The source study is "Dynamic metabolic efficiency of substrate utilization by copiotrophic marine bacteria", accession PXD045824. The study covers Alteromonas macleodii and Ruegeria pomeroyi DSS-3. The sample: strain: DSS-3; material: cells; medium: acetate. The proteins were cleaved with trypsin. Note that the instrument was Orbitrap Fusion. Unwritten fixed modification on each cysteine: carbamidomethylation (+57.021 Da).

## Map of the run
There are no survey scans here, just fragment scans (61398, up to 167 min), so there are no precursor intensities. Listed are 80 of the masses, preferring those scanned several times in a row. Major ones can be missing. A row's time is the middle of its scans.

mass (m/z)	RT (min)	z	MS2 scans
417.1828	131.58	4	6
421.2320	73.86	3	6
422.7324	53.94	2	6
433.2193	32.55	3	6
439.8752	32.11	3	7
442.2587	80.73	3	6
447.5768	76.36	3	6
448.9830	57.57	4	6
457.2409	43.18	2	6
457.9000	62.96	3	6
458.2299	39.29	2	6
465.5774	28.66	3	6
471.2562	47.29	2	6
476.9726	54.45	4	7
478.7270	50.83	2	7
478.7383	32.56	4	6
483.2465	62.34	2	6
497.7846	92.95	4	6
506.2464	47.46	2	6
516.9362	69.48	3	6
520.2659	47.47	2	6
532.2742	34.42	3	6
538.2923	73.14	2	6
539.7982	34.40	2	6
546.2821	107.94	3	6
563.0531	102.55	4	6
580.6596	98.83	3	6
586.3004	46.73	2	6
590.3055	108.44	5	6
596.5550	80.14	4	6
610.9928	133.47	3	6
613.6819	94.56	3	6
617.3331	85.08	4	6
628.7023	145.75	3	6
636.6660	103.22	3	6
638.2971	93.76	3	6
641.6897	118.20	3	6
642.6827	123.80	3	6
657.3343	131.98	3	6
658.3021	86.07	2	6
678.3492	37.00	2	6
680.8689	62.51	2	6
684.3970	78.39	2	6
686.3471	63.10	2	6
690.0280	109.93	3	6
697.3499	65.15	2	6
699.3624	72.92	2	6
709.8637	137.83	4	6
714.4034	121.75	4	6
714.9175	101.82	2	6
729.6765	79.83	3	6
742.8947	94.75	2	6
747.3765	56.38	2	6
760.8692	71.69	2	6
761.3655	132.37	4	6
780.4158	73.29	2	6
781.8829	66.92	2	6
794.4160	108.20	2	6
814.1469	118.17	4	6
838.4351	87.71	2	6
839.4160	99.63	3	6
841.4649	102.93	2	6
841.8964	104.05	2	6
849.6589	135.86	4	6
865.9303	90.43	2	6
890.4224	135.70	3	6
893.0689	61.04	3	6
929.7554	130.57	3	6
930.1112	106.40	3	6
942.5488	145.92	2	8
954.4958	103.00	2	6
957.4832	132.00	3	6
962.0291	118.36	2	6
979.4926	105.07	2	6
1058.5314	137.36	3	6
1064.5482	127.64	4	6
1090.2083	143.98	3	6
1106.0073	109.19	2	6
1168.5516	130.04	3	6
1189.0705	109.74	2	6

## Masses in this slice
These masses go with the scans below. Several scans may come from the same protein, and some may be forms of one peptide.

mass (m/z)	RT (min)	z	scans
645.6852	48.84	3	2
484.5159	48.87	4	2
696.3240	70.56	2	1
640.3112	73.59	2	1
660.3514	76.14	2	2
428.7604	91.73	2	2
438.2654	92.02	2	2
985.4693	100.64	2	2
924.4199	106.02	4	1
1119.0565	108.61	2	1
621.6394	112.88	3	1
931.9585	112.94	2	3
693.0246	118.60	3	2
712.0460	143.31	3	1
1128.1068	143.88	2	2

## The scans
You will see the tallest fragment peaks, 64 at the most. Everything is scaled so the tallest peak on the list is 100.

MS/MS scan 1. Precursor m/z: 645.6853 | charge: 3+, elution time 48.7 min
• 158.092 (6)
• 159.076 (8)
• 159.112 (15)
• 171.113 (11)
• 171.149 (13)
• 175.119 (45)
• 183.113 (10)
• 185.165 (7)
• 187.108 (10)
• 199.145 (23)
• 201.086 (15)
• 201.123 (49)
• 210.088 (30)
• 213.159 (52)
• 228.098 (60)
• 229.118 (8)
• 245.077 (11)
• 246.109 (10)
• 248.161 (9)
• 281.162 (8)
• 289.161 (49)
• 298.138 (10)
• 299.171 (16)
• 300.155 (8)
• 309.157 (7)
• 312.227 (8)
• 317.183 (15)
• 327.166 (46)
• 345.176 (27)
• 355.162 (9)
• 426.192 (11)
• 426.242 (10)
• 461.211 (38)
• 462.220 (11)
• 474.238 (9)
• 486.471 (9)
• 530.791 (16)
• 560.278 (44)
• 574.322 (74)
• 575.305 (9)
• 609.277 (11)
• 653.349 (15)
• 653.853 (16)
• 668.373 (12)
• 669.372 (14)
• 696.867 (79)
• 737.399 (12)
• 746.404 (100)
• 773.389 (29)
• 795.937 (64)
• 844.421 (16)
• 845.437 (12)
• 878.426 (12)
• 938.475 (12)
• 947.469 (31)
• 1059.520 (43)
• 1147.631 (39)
Shortlist:
1. ASSVVVSGTPIHRPNGQTK [strong, 90%]
Protein: fumarylacetoacetase (hmgB, Q5LVL5)
Fragment assignments: 159.08 is b2, 159.11 is int SV-CO, 171.15 is int VV-CO, 187.11 is int SV, 199.15 is int VV, 228.10 is b3-H2O, 246.11 is b3, 248.16 is y2, 317.18 is a4, 327.17 is b4-H2O, 345.18 is b4, 574.32 is y10^2, 653.35 is y12^2, 653.85 is y12^2 M+1, 696.87 is y13^2, 737.40 is y14-H2O^2, 746.40 is y14^2, 795.94 is y15^2, 1147.63 is y10

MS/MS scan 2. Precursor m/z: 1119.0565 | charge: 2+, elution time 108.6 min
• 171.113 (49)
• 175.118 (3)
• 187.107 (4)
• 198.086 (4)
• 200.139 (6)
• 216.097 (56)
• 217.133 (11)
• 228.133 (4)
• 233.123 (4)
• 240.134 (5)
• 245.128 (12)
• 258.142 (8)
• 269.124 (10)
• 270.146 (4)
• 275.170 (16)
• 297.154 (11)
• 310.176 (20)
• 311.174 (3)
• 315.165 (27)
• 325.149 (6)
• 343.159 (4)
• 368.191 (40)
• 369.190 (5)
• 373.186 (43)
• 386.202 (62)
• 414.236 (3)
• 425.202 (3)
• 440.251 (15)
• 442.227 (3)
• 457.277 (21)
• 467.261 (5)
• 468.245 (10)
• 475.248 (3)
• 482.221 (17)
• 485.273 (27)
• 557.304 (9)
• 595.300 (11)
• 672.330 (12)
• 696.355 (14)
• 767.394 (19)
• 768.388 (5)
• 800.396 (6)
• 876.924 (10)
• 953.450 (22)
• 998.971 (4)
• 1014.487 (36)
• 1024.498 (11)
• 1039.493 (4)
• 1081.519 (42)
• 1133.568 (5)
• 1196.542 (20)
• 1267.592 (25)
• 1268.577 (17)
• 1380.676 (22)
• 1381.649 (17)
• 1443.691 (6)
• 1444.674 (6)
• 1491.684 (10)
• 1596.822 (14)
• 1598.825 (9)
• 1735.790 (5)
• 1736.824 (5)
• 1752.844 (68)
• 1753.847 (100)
Shortlist:
1. AVSQVPFQLADGAGEATLGDYK [very strong, 99%]
Protein: Thiol:disulfide interchange protein, putative (SPO0331, Q5LXC1)
Fragment assignments: 171.11 is b2, 187.11 is int VS, 198.09 is int SQ-H2O, 200.14 is int QV-CO, 216.10 is int SQ, 217.13 is int PF-CO, 228.13 is int QV, 240.13 is b3-H2O, 245.13 is int PF, 258.14 is b3, 297.15 is int VSQ-H2O, 310.18 is y2, 315.17 is int VSQ, 368.19 is b4-H2O, 373.19 is int PFQ, 386.20 is b4, 414.24 is int VSQV, 425.20 is y3, 457.28 is a5, 467.26 is b5-H2O, 468.25 is b5-NH3, 482.22 is y4, 485.27 is b5, 557.30 is int PFQLA, 595.30 is y5, 672.33 is int PFQLAD, 696.36 is y6, 767.39 is y7, 876.92 is y17^2, 953.45 is y9, 1024.50 is y10, 1081.52 is y11, 1196.54 is y12, 1267.59 is y13, 1380.68 is y14, 1491.68 is y15-NH3, 1735.79 is y17-NH3, 1752.84 is y17, 1753.85 is y17 M+1

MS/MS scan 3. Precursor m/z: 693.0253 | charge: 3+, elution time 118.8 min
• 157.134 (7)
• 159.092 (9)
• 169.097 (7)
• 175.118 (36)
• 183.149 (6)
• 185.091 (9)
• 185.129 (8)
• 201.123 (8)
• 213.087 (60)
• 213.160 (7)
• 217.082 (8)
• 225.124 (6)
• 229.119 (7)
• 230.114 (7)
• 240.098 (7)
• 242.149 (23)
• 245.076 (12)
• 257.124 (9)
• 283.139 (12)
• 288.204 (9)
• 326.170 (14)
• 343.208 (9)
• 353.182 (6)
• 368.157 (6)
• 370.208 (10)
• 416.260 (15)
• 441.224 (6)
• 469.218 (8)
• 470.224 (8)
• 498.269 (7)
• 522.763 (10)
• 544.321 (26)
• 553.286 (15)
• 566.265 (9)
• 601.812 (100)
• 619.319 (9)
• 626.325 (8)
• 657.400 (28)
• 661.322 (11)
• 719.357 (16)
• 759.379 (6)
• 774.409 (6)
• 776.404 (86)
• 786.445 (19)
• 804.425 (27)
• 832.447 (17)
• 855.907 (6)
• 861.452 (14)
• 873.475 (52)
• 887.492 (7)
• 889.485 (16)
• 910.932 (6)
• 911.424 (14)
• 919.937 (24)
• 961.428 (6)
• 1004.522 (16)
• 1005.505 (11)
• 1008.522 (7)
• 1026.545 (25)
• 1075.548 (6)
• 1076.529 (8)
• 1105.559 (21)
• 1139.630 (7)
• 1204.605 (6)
Shortlist:
1. GSPDLPANWLHIPIGYNGR [strong, 90%]
Protein: fumarylacetoacetase (hmgB, Q5LVL5)
Fragment assignments: 159.09 is W immonium, 175.12 is y1, 283.14 is int PAN, 326.17 is int PDL, 469.22 is int PANW, 470.22 is b5, 566.27 is y5, 719.36 is int PANWLH, 759.38 is y7-NH3, 776.40 is y7, 804.43 is y14^2, 889.49 is y8, 1026.55 is y9, 1139.63 is y10

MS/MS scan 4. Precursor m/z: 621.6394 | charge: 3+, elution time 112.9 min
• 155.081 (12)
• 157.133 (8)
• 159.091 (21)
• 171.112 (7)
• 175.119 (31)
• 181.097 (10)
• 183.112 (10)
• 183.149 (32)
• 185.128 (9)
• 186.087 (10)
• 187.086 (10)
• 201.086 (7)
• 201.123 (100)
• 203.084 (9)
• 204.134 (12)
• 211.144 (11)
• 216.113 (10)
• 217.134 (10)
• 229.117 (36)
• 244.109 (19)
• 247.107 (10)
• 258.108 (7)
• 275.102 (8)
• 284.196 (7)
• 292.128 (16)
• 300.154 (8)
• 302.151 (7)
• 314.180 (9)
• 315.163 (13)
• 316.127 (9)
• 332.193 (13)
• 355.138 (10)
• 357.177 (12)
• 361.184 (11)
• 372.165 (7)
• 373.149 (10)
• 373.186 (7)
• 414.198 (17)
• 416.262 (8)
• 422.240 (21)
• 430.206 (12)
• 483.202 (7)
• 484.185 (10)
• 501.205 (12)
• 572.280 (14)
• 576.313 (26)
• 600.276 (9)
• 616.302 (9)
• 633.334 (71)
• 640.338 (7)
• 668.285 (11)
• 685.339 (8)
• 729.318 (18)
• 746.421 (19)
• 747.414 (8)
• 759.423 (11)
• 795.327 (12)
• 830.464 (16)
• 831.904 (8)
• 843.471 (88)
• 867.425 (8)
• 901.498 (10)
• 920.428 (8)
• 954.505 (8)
Shortlist:
1. DIQGWEYQPLGPFQGK [very strong, 99%]
Protein: fumarylacetoacetase (hmgB, Q5LVL5)
Fragment assignments: 155.08 is int GP, 159.09 is W immonium, 171.11 is int LG, 183.15 is int PL-CO, 186.09 is int QG, 201.12 is a2, 204.13 is y2, 211.14 is int PL, 216.11 is int GW-CO, 229.12 is b2, 244.11 is int GW, 292.13 is int YQ, 302.15 is int GPF, 314.18 is y3-H2O, 315.16 is y3-NH3, 316.13 is int WE, 332.19 is y3, 355.14 is int GWE-H2O, 357.18 is b3, 372.17 is int QGW, 373.15 is int GWE, 373.19 is int PFQ, 414.20 is b4, 422.24 is y8^2, 430.21 is int GPFQ, 501.21 is int QGWE, 572.28 is a5, 576.31 is y5, 600.28 is b5, 616.30 is y6-NH3, 633.33 is y6, 729.32 is b6, 746.42 is y7, 843.47 is y8, 954.51 is y9-NH3

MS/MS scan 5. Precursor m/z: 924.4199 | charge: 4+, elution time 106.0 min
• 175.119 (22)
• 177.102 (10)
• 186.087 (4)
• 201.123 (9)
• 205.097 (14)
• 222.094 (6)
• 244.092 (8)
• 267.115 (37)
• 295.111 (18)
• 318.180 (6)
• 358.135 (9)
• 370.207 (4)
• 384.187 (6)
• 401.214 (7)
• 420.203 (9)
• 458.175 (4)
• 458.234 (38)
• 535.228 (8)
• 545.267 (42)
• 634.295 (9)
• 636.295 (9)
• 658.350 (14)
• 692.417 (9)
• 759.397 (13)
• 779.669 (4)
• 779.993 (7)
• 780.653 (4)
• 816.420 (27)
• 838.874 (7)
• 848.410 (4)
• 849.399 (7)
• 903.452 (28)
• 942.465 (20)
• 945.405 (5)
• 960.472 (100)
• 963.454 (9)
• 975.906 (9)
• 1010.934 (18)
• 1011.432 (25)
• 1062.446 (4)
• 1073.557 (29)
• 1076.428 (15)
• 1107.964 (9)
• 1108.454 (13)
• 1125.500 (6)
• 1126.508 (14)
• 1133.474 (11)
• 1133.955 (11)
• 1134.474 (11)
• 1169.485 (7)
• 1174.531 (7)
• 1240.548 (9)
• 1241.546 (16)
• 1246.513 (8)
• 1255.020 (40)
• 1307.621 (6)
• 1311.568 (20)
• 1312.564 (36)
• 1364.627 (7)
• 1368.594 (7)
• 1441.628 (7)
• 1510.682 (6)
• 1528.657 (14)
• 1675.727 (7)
Shortlist:
1. MYYSAAEQLCHHAIGGCAMNAGDLLGSGTISGPER [very strong, 99%]
Protein: fumarylacetoacetase (hmgB, Q5LVL5)
Fragment assignments: 175.12 is y1, 186.09 is int NA, 201.12 is int IS, 244.09 is int AGD, 267.12 is a2, 295.11 is b2, 358.14 is int NAGD, 384.19 is y3-NH3, 401.21 is y3, 458.18 is b3, 458.23 is y4, 545.27 is y5, 658.35 is y6, 759.40 is y7, 816.42 is y8, 903.45 is y9, 942.47 is y10-H2O, 960.47 is y10, 1010.93 is b18^2, 1011.43 is b18^2 M+1, 1073.56 is y11, 1133.47 is b20^2, 1255.02 is b23^2, 1675.73 is b14

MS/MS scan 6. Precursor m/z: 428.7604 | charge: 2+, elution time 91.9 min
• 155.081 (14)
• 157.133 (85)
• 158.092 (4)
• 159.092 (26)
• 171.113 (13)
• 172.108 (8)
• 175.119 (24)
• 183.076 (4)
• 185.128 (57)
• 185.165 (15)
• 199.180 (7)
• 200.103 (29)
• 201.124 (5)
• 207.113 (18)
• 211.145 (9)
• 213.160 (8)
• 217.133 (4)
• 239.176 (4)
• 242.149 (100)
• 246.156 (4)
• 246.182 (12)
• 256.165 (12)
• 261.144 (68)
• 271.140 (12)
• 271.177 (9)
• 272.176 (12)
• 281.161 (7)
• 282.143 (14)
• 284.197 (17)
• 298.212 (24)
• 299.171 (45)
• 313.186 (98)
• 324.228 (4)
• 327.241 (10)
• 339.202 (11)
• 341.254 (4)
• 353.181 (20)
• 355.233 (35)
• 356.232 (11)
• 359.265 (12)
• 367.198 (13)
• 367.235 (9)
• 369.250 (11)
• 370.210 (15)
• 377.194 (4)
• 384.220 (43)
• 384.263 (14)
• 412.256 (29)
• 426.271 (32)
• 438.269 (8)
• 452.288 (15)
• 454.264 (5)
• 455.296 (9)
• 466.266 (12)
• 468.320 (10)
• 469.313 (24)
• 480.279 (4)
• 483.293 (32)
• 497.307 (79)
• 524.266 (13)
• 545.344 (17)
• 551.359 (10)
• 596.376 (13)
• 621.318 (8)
Shortlist:
1. AIIQAVIE [strong, 95%]
Protein: Thiol:disulfide interchange protein, putative (SPO0331, Q5LXC1)
Fragment assignments: 157.13 is a2, 185.13 is b2, 261.14 is y2, 284.20 is int AVI, 298.21 is b3, 299.17 is int QAV, 313.19 is int IQA, 355.23 is int IIQ, 412.26 is int IQAV, 426.27 is b4, 469.31 is a5, 480.28 is b5-NH3, 497.31 is b5, 596.38 is b6

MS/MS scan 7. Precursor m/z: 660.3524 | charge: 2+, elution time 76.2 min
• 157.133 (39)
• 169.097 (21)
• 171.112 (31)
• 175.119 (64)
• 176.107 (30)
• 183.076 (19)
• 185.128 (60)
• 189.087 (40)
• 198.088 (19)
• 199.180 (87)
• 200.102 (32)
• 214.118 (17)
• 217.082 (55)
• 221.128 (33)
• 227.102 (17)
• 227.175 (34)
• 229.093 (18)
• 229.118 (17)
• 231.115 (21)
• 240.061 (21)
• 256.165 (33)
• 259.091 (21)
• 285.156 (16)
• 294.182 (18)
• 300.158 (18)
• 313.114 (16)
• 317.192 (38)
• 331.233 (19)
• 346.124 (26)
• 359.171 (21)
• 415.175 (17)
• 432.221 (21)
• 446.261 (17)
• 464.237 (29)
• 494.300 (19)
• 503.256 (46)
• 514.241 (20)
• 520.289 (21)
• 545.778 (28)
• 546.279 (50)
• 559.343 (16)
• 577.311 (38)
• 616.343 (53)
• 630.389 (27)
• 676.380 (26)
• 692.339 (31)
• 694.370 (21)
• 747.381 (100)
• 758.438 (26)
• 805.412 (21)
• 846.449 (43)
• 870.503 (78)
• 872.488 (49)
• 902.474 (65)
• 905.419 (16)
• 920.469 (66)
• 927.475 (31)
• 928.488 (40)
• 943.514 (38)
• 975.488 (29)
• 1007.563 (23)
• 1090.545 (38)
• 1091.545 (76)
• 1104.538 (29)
Shortlist:
1. FTQANGAALDALK [strong, 90%]
Protein: Glycine betaine/proline ABC transporter, permease protein (SPO1133, Q5LUC1)
Fragment assignments: 221.13 is a2, 231.12 is b2-H2O, 331.23 is y3, 359.17 is b3-H2O, 446.26 is y4, 559.34 is y5, 630.39 is y6, 758.44 is y8, 872.49 is y9, 943.51 is y10
Apparently also in the isolation window: SEEEVMLADAAR, charge 2, m/z 660.81; its peaks: 175.12 is y1, 217.08 is b2, 317.19 is y3, 346.12 is b3, 432.22 is y4, 503.26 is y5, 616.34 is y6, 747.38 is y7, 846.45 is y8, 975.49 is y9, 1104.54 is y10

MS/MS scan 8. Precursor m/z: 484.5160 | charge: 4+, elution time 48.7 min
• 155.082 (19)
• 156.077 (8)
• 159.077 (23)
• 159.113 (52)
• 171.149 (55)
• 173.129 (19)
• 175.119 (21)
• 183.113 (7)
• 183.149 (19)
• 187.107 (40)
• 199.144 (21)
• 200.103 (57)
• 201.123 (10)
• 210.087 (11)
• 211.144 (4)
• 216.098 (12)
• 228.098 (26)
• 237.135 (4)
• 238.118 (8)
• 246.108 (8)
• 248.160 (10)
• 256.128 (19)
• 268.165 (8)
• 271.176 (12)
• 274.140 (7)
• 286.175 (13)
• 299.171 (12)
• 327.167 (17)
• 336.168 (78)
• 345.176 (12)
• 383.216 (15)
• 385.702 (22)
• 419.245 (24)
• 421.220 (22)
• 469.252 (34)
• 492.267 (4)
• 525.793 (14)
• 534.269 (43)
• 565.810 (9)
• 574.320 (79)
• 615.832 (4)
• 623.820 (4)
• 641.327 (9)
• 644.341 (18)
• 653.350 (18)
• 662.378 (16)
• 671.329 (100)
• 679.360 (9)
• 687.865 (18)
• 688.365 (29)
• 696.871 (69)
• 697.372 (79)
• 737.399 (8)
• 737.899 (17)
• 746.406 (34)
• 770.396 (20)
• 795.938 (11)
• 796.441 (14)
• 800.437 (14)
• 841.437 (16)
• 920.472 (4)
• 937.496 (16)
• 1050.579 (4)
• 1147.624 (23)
The same neutral mass as scan 1, in a different charge state and at about the same time. The peaks in common include scan 1's b4, y2, y10, y10^2, y12^2, y13^2, y14^2 and y15^2.
Shortlist:
1. ASSVVVSGTPIHRPNGQTK [very strong, 99%]
Protein: fumarylacetoacetase (hmgB, Q5LVL5)
Fragment assignments: 159.08 is b2, 228.10 is b3-H2O, 238.12 is int GTP-H2O, 246.11 is b3, 248.16 is y2, 256.13 is int GTP, 268.17 is int SVV-H2O, 274.14 is int SSV, 286.18 is int SVV, 327.17 is b4-H2O, 345.18 is b4, 383.22 is y10^3, 469.25 is y8^2, 525.79 is y9^2, 565.81 is y10-NH3^2, 574.32 is y10^2, 615.83 is y11-H2O^2, 644.34 is y6, 653.35 is y12^2, 687.87 is y13-H2O^2, 688.37 is y13-H2O^2 M+1, 696.87 is y13^2, 697.37 is y13^2 M+1, 737.40 is y14-H2O^2, 746.41 is y14^2, 795.94 is y15^2, 796.44 is y15^2 M+1, 800.44 is y7, 920.47 is y8-NH3, 937.50 is y8, 1050.58 is y9, 1147.62 is y10
Apparently also in the isolation window: GAAVHDLMR, charge 2, m/z 485.25; its peaks: 175.12 is y1, 200.10 is b3, 299.17 is b4, 419.25 is y3, 534.27 is y4, 671.33 is y5, 770.40 is y6, 841.44 is y7

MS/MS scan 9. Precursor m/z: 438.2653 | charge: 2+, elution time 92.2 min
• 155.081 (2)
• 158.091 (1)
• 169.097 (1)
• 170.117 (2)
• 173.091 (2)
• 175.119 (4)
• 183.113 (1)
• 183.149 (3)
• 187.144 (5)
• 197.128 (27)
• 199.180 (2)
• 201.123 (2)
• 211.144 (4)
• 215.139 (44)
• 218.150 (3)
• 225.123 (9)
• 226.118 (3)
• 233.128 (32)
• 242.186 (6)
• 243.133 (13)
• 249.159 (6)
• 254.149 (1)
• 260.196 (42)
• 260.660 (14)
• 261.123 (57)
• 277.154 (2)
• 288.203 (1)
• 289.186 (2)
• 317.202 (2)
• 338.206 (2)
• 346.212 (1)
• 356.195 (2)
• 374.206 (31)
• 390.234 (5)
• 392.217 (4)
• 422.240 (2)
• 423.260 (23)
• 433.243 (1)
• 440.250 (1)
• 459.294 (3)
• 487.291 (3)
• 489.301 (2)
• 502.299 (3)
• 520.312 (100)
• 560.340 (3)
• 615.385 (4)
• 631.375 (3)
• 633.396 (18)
Shortlist:
1. ELLPYLK [very strong, 99%]
Protein: fumarylacetoacetase (hmgB, Q5LVL5)
Fragment assignments: 183.15 is int LP-CO, 211.14 is int LP, 215.14 is a2, 225.12 is b2-H2O, 233.13 is int PY-CO, 242.19 is y2-H2O, 243.13 is b2, 249.16 is int YL-CO, 260.20 is y2, 260.66 is y4^2, 261.12 is int PY, 277.15 is int YL, 317.20 is y5^2, 338.21 is b3-H2O, 374.21 is int LPY, 423.26 is y3, 487.29 is int LLPY, 502.30 is y4-H2O, 520.31 is y4, 633.40 is y5

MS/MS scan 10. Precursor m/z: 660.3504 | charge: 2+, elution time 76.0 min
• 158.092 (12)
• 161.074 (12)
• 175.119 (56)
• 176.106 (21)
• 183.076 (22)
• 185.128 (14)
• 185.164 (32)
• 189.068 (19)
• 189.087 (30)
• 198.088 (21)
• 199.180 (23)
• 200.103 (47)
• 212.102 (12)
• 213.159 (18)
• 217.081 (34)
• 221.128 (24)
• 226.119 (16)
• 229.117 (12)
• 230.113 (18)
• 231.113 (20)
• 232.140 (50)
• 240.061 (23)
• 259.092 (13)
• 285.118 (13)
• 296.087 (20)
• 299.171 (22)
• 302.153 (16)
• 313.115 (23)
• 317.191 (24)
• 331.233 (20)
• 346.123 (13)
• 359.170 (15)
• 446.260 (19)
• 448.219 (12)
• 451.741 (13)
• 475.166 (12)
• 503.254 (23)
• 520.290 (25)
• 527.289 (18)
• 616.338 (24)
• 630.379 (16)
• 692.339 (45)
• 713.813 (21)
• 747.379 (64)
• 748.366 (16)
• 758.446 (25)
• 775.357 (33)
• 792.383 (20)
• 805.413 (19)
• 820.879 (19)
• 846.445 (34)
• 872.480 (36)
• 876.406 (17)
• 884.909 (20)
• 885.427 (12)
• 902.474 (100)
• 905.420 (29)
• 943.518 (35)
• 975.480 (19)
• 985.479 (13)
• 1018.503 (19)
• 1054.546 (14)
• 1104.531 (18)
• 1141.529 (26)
Same precursor as scan 7 and at about the same time. Shared peaks include that scan's y3, y4, y6, y8, y9 and y10.
Shortlist:
1. FTQANGAALDALK [very strong, 99%]
Protein: Glycine betaine/proline ABC transporter, permease protein (SPO1133, Q5LUC1)
Fragment assignments: 221.13 is a2, 231.11 is b2-H2O, 331.23 is y3, 359.17 is b3-H2O, 446.26 is y4, 448.22 is b4, 527.29 is y11-H2O^2, 630.38 is y6, 758.45 is y8, 872.48 is y9, 943.52 is y10, 1054.55 is y11-NH3
Apparently also in the isolation window: SEEEVMLADAAR, charge 2, m/z 660.81; its peaks: 175.12 is y1, 217.08 is b2, 317.19 is y3, 346.12 is b3, 475.17 is b4, 503.25 is y5, 616.34 is y6, 747.38 is y7, 846.45 is y8, 1104.53 is y10

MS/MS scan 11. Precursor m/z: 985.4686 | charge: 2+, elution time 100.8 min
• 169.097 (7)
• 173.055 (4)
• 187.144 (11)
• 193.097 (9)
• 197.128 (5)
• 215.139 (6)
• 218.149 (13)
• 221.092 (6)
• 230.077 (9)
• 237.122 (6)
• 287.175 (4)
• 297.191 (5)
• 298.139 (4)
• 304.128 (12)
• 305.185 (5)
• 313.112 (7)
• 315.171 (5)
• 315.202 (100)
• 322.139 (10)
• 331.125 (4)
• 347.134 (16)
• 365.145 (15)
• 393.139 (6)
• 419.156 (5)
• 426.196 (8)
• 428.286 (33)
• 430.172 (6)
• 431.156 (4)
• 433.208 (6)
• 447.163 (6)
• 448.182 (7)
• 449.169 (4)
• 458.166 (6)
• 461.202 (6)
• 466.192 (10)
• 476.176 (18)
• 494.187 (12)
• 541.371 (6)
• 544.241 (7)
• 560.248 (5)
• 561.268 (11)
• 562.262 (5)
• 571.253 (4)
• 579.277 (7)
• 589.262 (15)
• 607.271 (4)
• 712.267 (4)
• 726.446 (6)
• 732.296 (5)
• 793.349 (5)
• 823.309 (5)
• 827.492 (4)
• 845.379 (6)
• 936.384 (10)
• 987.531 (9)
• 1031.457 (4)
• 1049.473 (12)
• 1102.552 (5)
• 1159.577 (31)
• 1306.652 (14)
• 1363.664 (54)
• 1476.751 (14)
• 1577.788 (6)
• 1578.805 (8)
Shortlist:
1. GDGYTIGFGDCTGQILPAK [very strong, 99%]
Protein: fumarylacetoacetase (hmgB, Q5LVL5)
Fragment assignments: 169.10 is int PA, 173.06 is b2, 187.14 is int TI-CO, 193.10 is int GY-CO, 197.13 is int TI-H2O, 215.14 is int TI, 218.15 is y2, 221.09 is int GY, 230.08 is b3, 297.19 is y3-H2O, 304.13 is int GYT-H2O, 315.20 is y3, 322.14 is int GYT, 365.15 is a4, 393.14 is b4, 428.29 is y4, 447.16 is int CTGQ, 466.19 is a5, 476.18 is b5-H2O, 494.19 is b5, 541.37 is y5, 579.28 is a6, 589.26 is b6-H2O, 607.27 is b6, 726.45 is y7, 793.35 is b8-H2O, 827.49 is y8, 987.53 is y9, 1102.55 is y10, 1159.58 is y11, 1306.65 is y12, 1363.66 is y13, 1476.75 is y14, 1577.79 is y15, 1578.81 is y15 M+1

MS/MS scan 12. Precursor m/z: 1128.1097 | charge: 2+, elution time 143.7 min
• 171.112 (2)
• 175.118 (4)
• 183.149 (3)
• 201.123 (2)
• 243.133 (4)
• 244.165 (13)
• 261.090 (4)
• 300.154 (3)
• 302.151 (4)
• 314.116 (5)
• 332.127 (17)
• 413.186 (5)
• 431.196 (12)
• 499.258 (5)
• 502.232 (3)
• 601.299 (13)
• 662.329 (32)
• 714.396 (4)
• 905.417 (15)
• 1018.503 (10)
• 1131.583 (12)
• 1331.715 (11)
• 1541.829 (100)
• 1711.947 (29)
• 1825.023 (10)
Shortlist:
1. EMAVIGLPITVLIGADGMEVAR [very strong, 99%]
Protein: Thiol:disulfide interchange protein, putative (SPO0331, Q5LXC1)
Fragment assignments: 171.11 is int AV, 175.12 is y1, 201.12 is int TV, 261.09 is b2, 300.15 is int EVA, 302.15 is int MAV, 314.12 is b3-H2O, 332.13 is b3, 413.19 is b4-H2O, 431.20 is b4, 601.30 is b6, 662.33 is y6, 714.40 is b7, 905.42 is y9, 1018.50 is y10, 1131.58 is y11, 1331.72 is y13, 1541.83 is y15, 1711.95 is y17, 1825.02 is y18

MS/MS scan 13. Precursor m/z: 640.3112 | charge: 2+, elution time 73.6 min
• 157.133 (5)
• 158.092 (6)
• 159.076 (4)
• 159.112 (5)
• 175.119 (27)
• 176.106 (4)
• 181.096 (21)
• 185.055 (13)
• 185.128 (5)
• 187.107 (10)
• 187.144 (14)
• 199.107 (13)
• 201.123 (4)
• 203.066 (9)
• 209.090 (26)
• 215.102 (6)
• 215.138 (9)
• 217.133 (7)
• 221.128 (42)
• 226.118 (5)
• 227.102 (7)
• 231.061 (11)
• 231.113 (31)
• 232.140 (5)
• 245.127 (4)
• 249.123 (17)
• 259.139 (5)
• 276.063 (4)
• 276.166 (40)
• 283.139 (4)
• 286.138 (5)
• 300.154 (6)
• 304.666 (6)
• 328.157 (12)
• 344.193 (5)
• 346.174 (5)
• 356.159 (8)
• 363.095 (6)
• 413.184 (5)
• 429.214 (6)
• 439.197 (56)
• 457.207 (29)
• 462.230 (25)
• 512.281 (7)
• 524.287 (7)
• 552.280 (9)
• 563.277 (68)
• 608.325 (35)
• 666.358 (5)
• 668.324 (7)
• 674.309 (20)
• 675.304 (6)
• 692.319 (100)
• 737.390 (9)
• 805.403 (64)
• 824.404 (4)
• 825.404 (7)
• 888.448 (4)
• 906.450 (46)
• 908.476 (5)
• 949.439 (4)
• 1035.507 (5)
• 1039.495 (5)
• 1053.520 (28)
Shortlist:
1. EPFTLETGETR [very strong, 99%]
Protein: fumarylacetoacetase (hmgB, Q5LVL5)
Fragment assignments: 158.09 is y1-NH3, 159.08 is int TG, 175.12 is y1, 187.14 is int TL-CO, 199.11 is a2, 209.09 is b2-H2O, 215.14 is int TL, 217.13 is int PF-CO, 221.13 is int FT-CO, 227.10 is b2, 231.11 is int FT-H2O, 245.13 is int PF, 249.12 is int FT, 259.14 is y2-NH3, 276.17 is y2, 346.17 is a3, 356.16 is b3-H2O, 457.21 is b4-H2O, 462.23 is y4, 563.28 is y5, 674.31 is y6-H2O, 692.32 is y6, 805.40 is y7, 888.45 is y8-H2O, 906.45 is y8, 1035.51 is y9-H2O, 1053.52 is y9

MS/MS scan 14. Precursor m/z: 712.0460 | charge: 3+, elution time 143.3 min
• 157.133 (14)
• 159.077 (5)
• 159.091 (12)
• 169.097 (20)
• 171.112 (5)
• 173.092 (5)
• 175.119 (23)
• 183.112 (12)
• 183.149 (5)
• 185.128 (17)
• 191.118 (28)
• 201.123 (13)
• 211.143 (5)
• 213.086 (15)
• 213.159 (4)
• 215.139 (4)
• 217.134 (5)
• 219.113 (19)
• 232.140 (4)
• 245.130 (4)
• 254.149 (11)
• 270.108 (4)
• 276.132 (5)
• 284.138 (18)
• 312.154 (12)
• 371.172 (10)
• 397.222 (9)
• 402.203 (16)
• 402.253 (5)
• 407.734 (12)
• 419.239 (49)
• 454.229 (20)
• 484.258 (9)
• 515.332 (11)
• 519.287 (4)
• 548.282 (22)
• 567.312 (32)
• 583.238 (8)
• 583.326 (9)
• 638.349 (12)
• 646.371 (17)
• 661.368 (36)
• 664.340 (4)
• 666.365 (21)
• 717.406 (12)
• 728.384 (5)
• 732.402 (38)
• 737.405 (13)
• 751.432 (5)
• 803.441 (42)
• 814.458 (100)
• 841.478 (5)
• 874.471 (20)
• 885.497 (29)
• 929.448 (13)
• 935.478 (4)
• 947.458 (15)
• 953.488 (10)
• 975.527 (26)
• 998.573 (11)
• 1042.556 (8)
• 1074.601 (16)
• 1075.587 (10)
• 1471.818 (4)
Shortlist:
1. AFGTSISPWIVTAAALEPFR [very strong, 99%]
Protein: fumarylacetoacetase (hmgB, Q5LVL5)
Fragment assignments: 159.09 is W immonium, 175.12 is y1, 191.12 is a2, 219.11 is b2, 276.13 is b3, 371.17 is int SPW, 397.22 is int PWI, 419.24 is y3, 484.26 is int ISPW, 548.28 is y4, 661.37 is y5, 664.34 is b7, 732.40 is y6, 803.44 is y7, 874.47 is y8, 929.45 is b9-H2O, 947.46 is b9, 975.53 is y9, 1074.60 is y10
Apparently also in the isolation window: LAPDVAAIVATDIAPAMLAVGR, charge 3, m/z 712.40; its peaks: 185.13 is b2, 232.14 is y2, 515.33 is y5, 567.31 is b6, 638.35 is b7, 646.37 is y6, 717.41 is y7, 751.43 is b8, 814.46 is y8, 885.50 is y9

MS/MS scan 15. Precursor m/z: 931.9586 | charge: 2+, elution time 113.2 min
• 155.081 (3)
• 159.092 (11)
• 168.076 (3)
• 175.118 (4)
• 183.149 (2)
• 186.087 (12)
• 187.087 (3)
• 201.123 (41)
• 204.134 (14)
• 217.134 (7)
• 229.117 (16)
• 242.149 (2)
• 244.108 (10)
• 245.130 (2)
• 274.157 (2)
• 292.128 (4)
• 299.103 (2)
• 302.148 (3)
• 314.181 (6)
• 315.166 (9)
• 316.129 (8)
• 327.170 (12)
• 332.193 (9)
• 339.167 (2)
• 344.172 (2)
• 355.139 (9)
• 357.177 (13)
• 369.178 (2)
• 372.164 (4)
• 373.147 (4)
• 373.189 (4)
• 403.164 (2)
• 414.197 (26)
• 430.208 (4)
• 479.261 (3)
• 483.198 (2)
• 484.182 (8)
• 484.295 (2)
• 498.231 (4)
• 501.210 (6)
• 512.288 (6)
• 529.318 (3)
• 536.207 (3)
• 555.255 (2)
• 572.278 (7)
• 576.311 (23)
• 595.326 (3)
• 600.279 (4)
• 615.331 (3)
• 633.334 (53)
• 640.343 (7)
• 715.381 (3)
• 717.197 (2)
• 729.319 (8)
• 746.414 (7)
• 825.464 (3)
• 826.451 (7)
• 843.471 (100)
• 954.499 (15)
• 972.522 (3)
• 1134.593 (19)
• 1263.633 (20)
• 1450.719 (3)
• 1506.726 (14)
Same neutral mass as scan 4, in a different charge state and at about the same time. Recurring here: that scan's b5, b6, y2, y3, y5, y6, y7 and y8.
Shortlist:
1. DIQGWEYQPLGPFQGK [very strong, 99%]
Protein: fumarylacetoacetase (hmgB, Q5LVL5)
Fragment assignments: 155.08 is int GP, 159.09 is W immonium, 186.09 is int QG, 201.12 is a2, 204.13 is y2, 217.13 is int PF-CO, 229.12 is b2, 242.15 is int IQ, 244.11 is int GW, 245.13 is int PF, 292.13 is int YQ, 302.15 is int GPF, 314.18 is y3-H2O, 315.17 is y3-NH3, 316.13 is int WE, 332.19 is y3, 339.17 is b3-H2O, 357.18 is b3, 372.16 is int QGW, 373.19 is int PFQ, 414.20 is b4, 430.21 is int GPFQ, 479.26 is y4, 501.21 is int QGWE, 512.29 is int PLGPF, 572.28 is a5, 576.31 is y5, 600.28 is b5, 633.33 is y6, 640.34 is int PLGPFQ, 729.32 is b6, 746.41 is y7, 826.45 is y8-NH3, 843.47 is y8, 954.50 is y9-NH3, 1134.59 is y10, 1263.63 is y11, 1506.73 is y13

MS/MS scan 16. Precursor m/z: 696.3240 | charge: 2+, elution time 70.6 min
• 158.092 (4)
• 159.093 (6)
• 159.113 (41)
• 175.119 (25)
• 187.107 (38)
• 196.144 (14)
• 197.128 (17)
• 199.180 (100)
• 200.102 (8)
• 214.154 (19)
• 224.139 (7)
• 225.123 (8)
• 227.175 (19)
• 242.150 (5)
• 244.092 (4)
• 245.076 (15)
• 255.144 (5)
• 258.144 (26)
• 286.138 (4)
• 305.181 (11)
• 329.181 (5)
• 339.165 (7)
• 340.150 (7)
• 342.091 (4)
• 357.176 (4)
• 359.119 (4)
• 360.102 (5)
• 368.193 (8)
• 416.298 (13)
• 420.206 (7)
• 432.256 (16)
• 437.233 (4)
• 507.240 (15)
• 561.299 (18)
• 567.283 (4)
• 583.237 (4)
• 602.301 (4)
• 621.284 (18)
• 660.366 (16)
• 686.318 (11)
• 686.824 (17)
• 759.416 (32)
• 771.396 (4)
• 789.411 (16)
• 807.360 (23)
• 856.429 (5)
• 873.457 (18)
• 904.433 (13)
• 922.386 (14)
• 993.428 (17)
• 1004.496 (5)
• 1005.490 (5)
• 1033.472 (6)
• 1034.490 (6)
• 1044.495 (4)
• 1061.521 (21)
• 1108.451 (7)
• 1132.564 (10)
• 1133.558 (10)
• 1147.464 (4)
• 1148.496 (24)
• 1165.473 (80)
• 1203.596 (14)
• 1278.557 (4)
Shortlist:
1. LIGDADWNSDSAK [very strong, 99%]
Protein: Thiol:disulfide interchange protein, putative (SPO0331, Q5LXC1)
Fragment assignments: 159.09 is W immonium, 199.18 is a2, 227.18 is b2, 244.09 is int GDA, 286.14 is int IGD, 305.18 is y3, 357.18 is int IGDA, 359.12 is int GDAD, 420.21 is y4, 507.24 is y5, 583.24 is y11^2, 621.28 is y6, 807.36 is y7, 922.39 is y8, 993.43 is y9, 1108.45 is y10, 1147.46 is y11-H2O, 1165.47 is y11, 1278.56 is y12
Apparently also in the isolation window: SVAAGMNPMDLKR, charge 2, m/z 695.35; its peaks: 175.12 is y1, 187.11 is b2, 258.14 is b3, 329.18 is b4, 416.30 is y3, 759.42 is y6, 873.46 is y7, 1004.50 is y8, 1061.52 is y9, 1132.56 is y10, 1203.60 is y11

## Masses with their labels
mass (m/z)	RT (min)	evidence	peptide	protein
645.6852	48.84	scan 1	ASSVVVSGTPIHRPNGQTK	hmgB
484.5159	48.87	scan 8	ASSVVVSGTPIHRPNGQTK	hmgB
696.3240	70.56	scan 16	LIGDADWNSDSAK	Thiol:disulfide interchange protein, putative (Q5LXC1)
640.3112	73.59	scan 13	EPFTLETGETR	hmgB
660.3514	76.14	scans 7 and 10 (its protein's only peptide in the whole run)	FTQANGAALDALK	Glycine betaine/proline ABC transporter, permease protein (Q5LUC1) (rests on one peptide)
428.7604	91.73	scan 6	AIIQAVIE	Thiol:disulfide interchange protein, putative (Q5LXC1)
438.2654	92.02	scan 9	ELLPYLK	hmgB
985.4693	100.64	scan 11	GDGYTIGFGDCTGQILPAK	hmgB
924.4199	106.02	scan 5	MYYSAAEQLCHHAIGGCAMNAGDLLGSGTISGPER	hmgB
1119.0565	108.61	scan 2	AVSQVPFQLADGAGEATLGDYK	Thiol:disulfide interchange protein, putative (Q5LXC1)
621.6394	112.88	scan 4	DIQGWEYQPLGPFQGK	hmgB
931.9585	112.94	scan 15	DIQGWEYQPLGPFQGK	hmgB
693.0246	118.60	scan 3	GSPDLPANWLHIPIGYNGR	hmgB
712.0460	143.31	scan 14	AFGTSISPWIVTAAALEPFR	hmgB
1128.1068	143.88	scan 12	EMAVIGLPITVLIGADGMEVAR	Thiol:disulfide interchange protein, putative (Q5LXC1)

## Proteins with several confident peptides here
- Scans 1, 3, 4, 5, 8, 9, 11, 13, 14 and 15: 8 peptides of fumarylacetoacetase (hmgB, Q5LVL5). These scans cover residues 142-179, 236-271, 280-286, 320-354, 369-379 and 396-414 of its 417 residues.
- Scans 2, 6, 12 and 16: 4 peptides of Thiol:disulfide interchange protein, putative (SPO0331, Q5LXC1). These scans cover residues 49-70 and 145-187 of its 187 residues.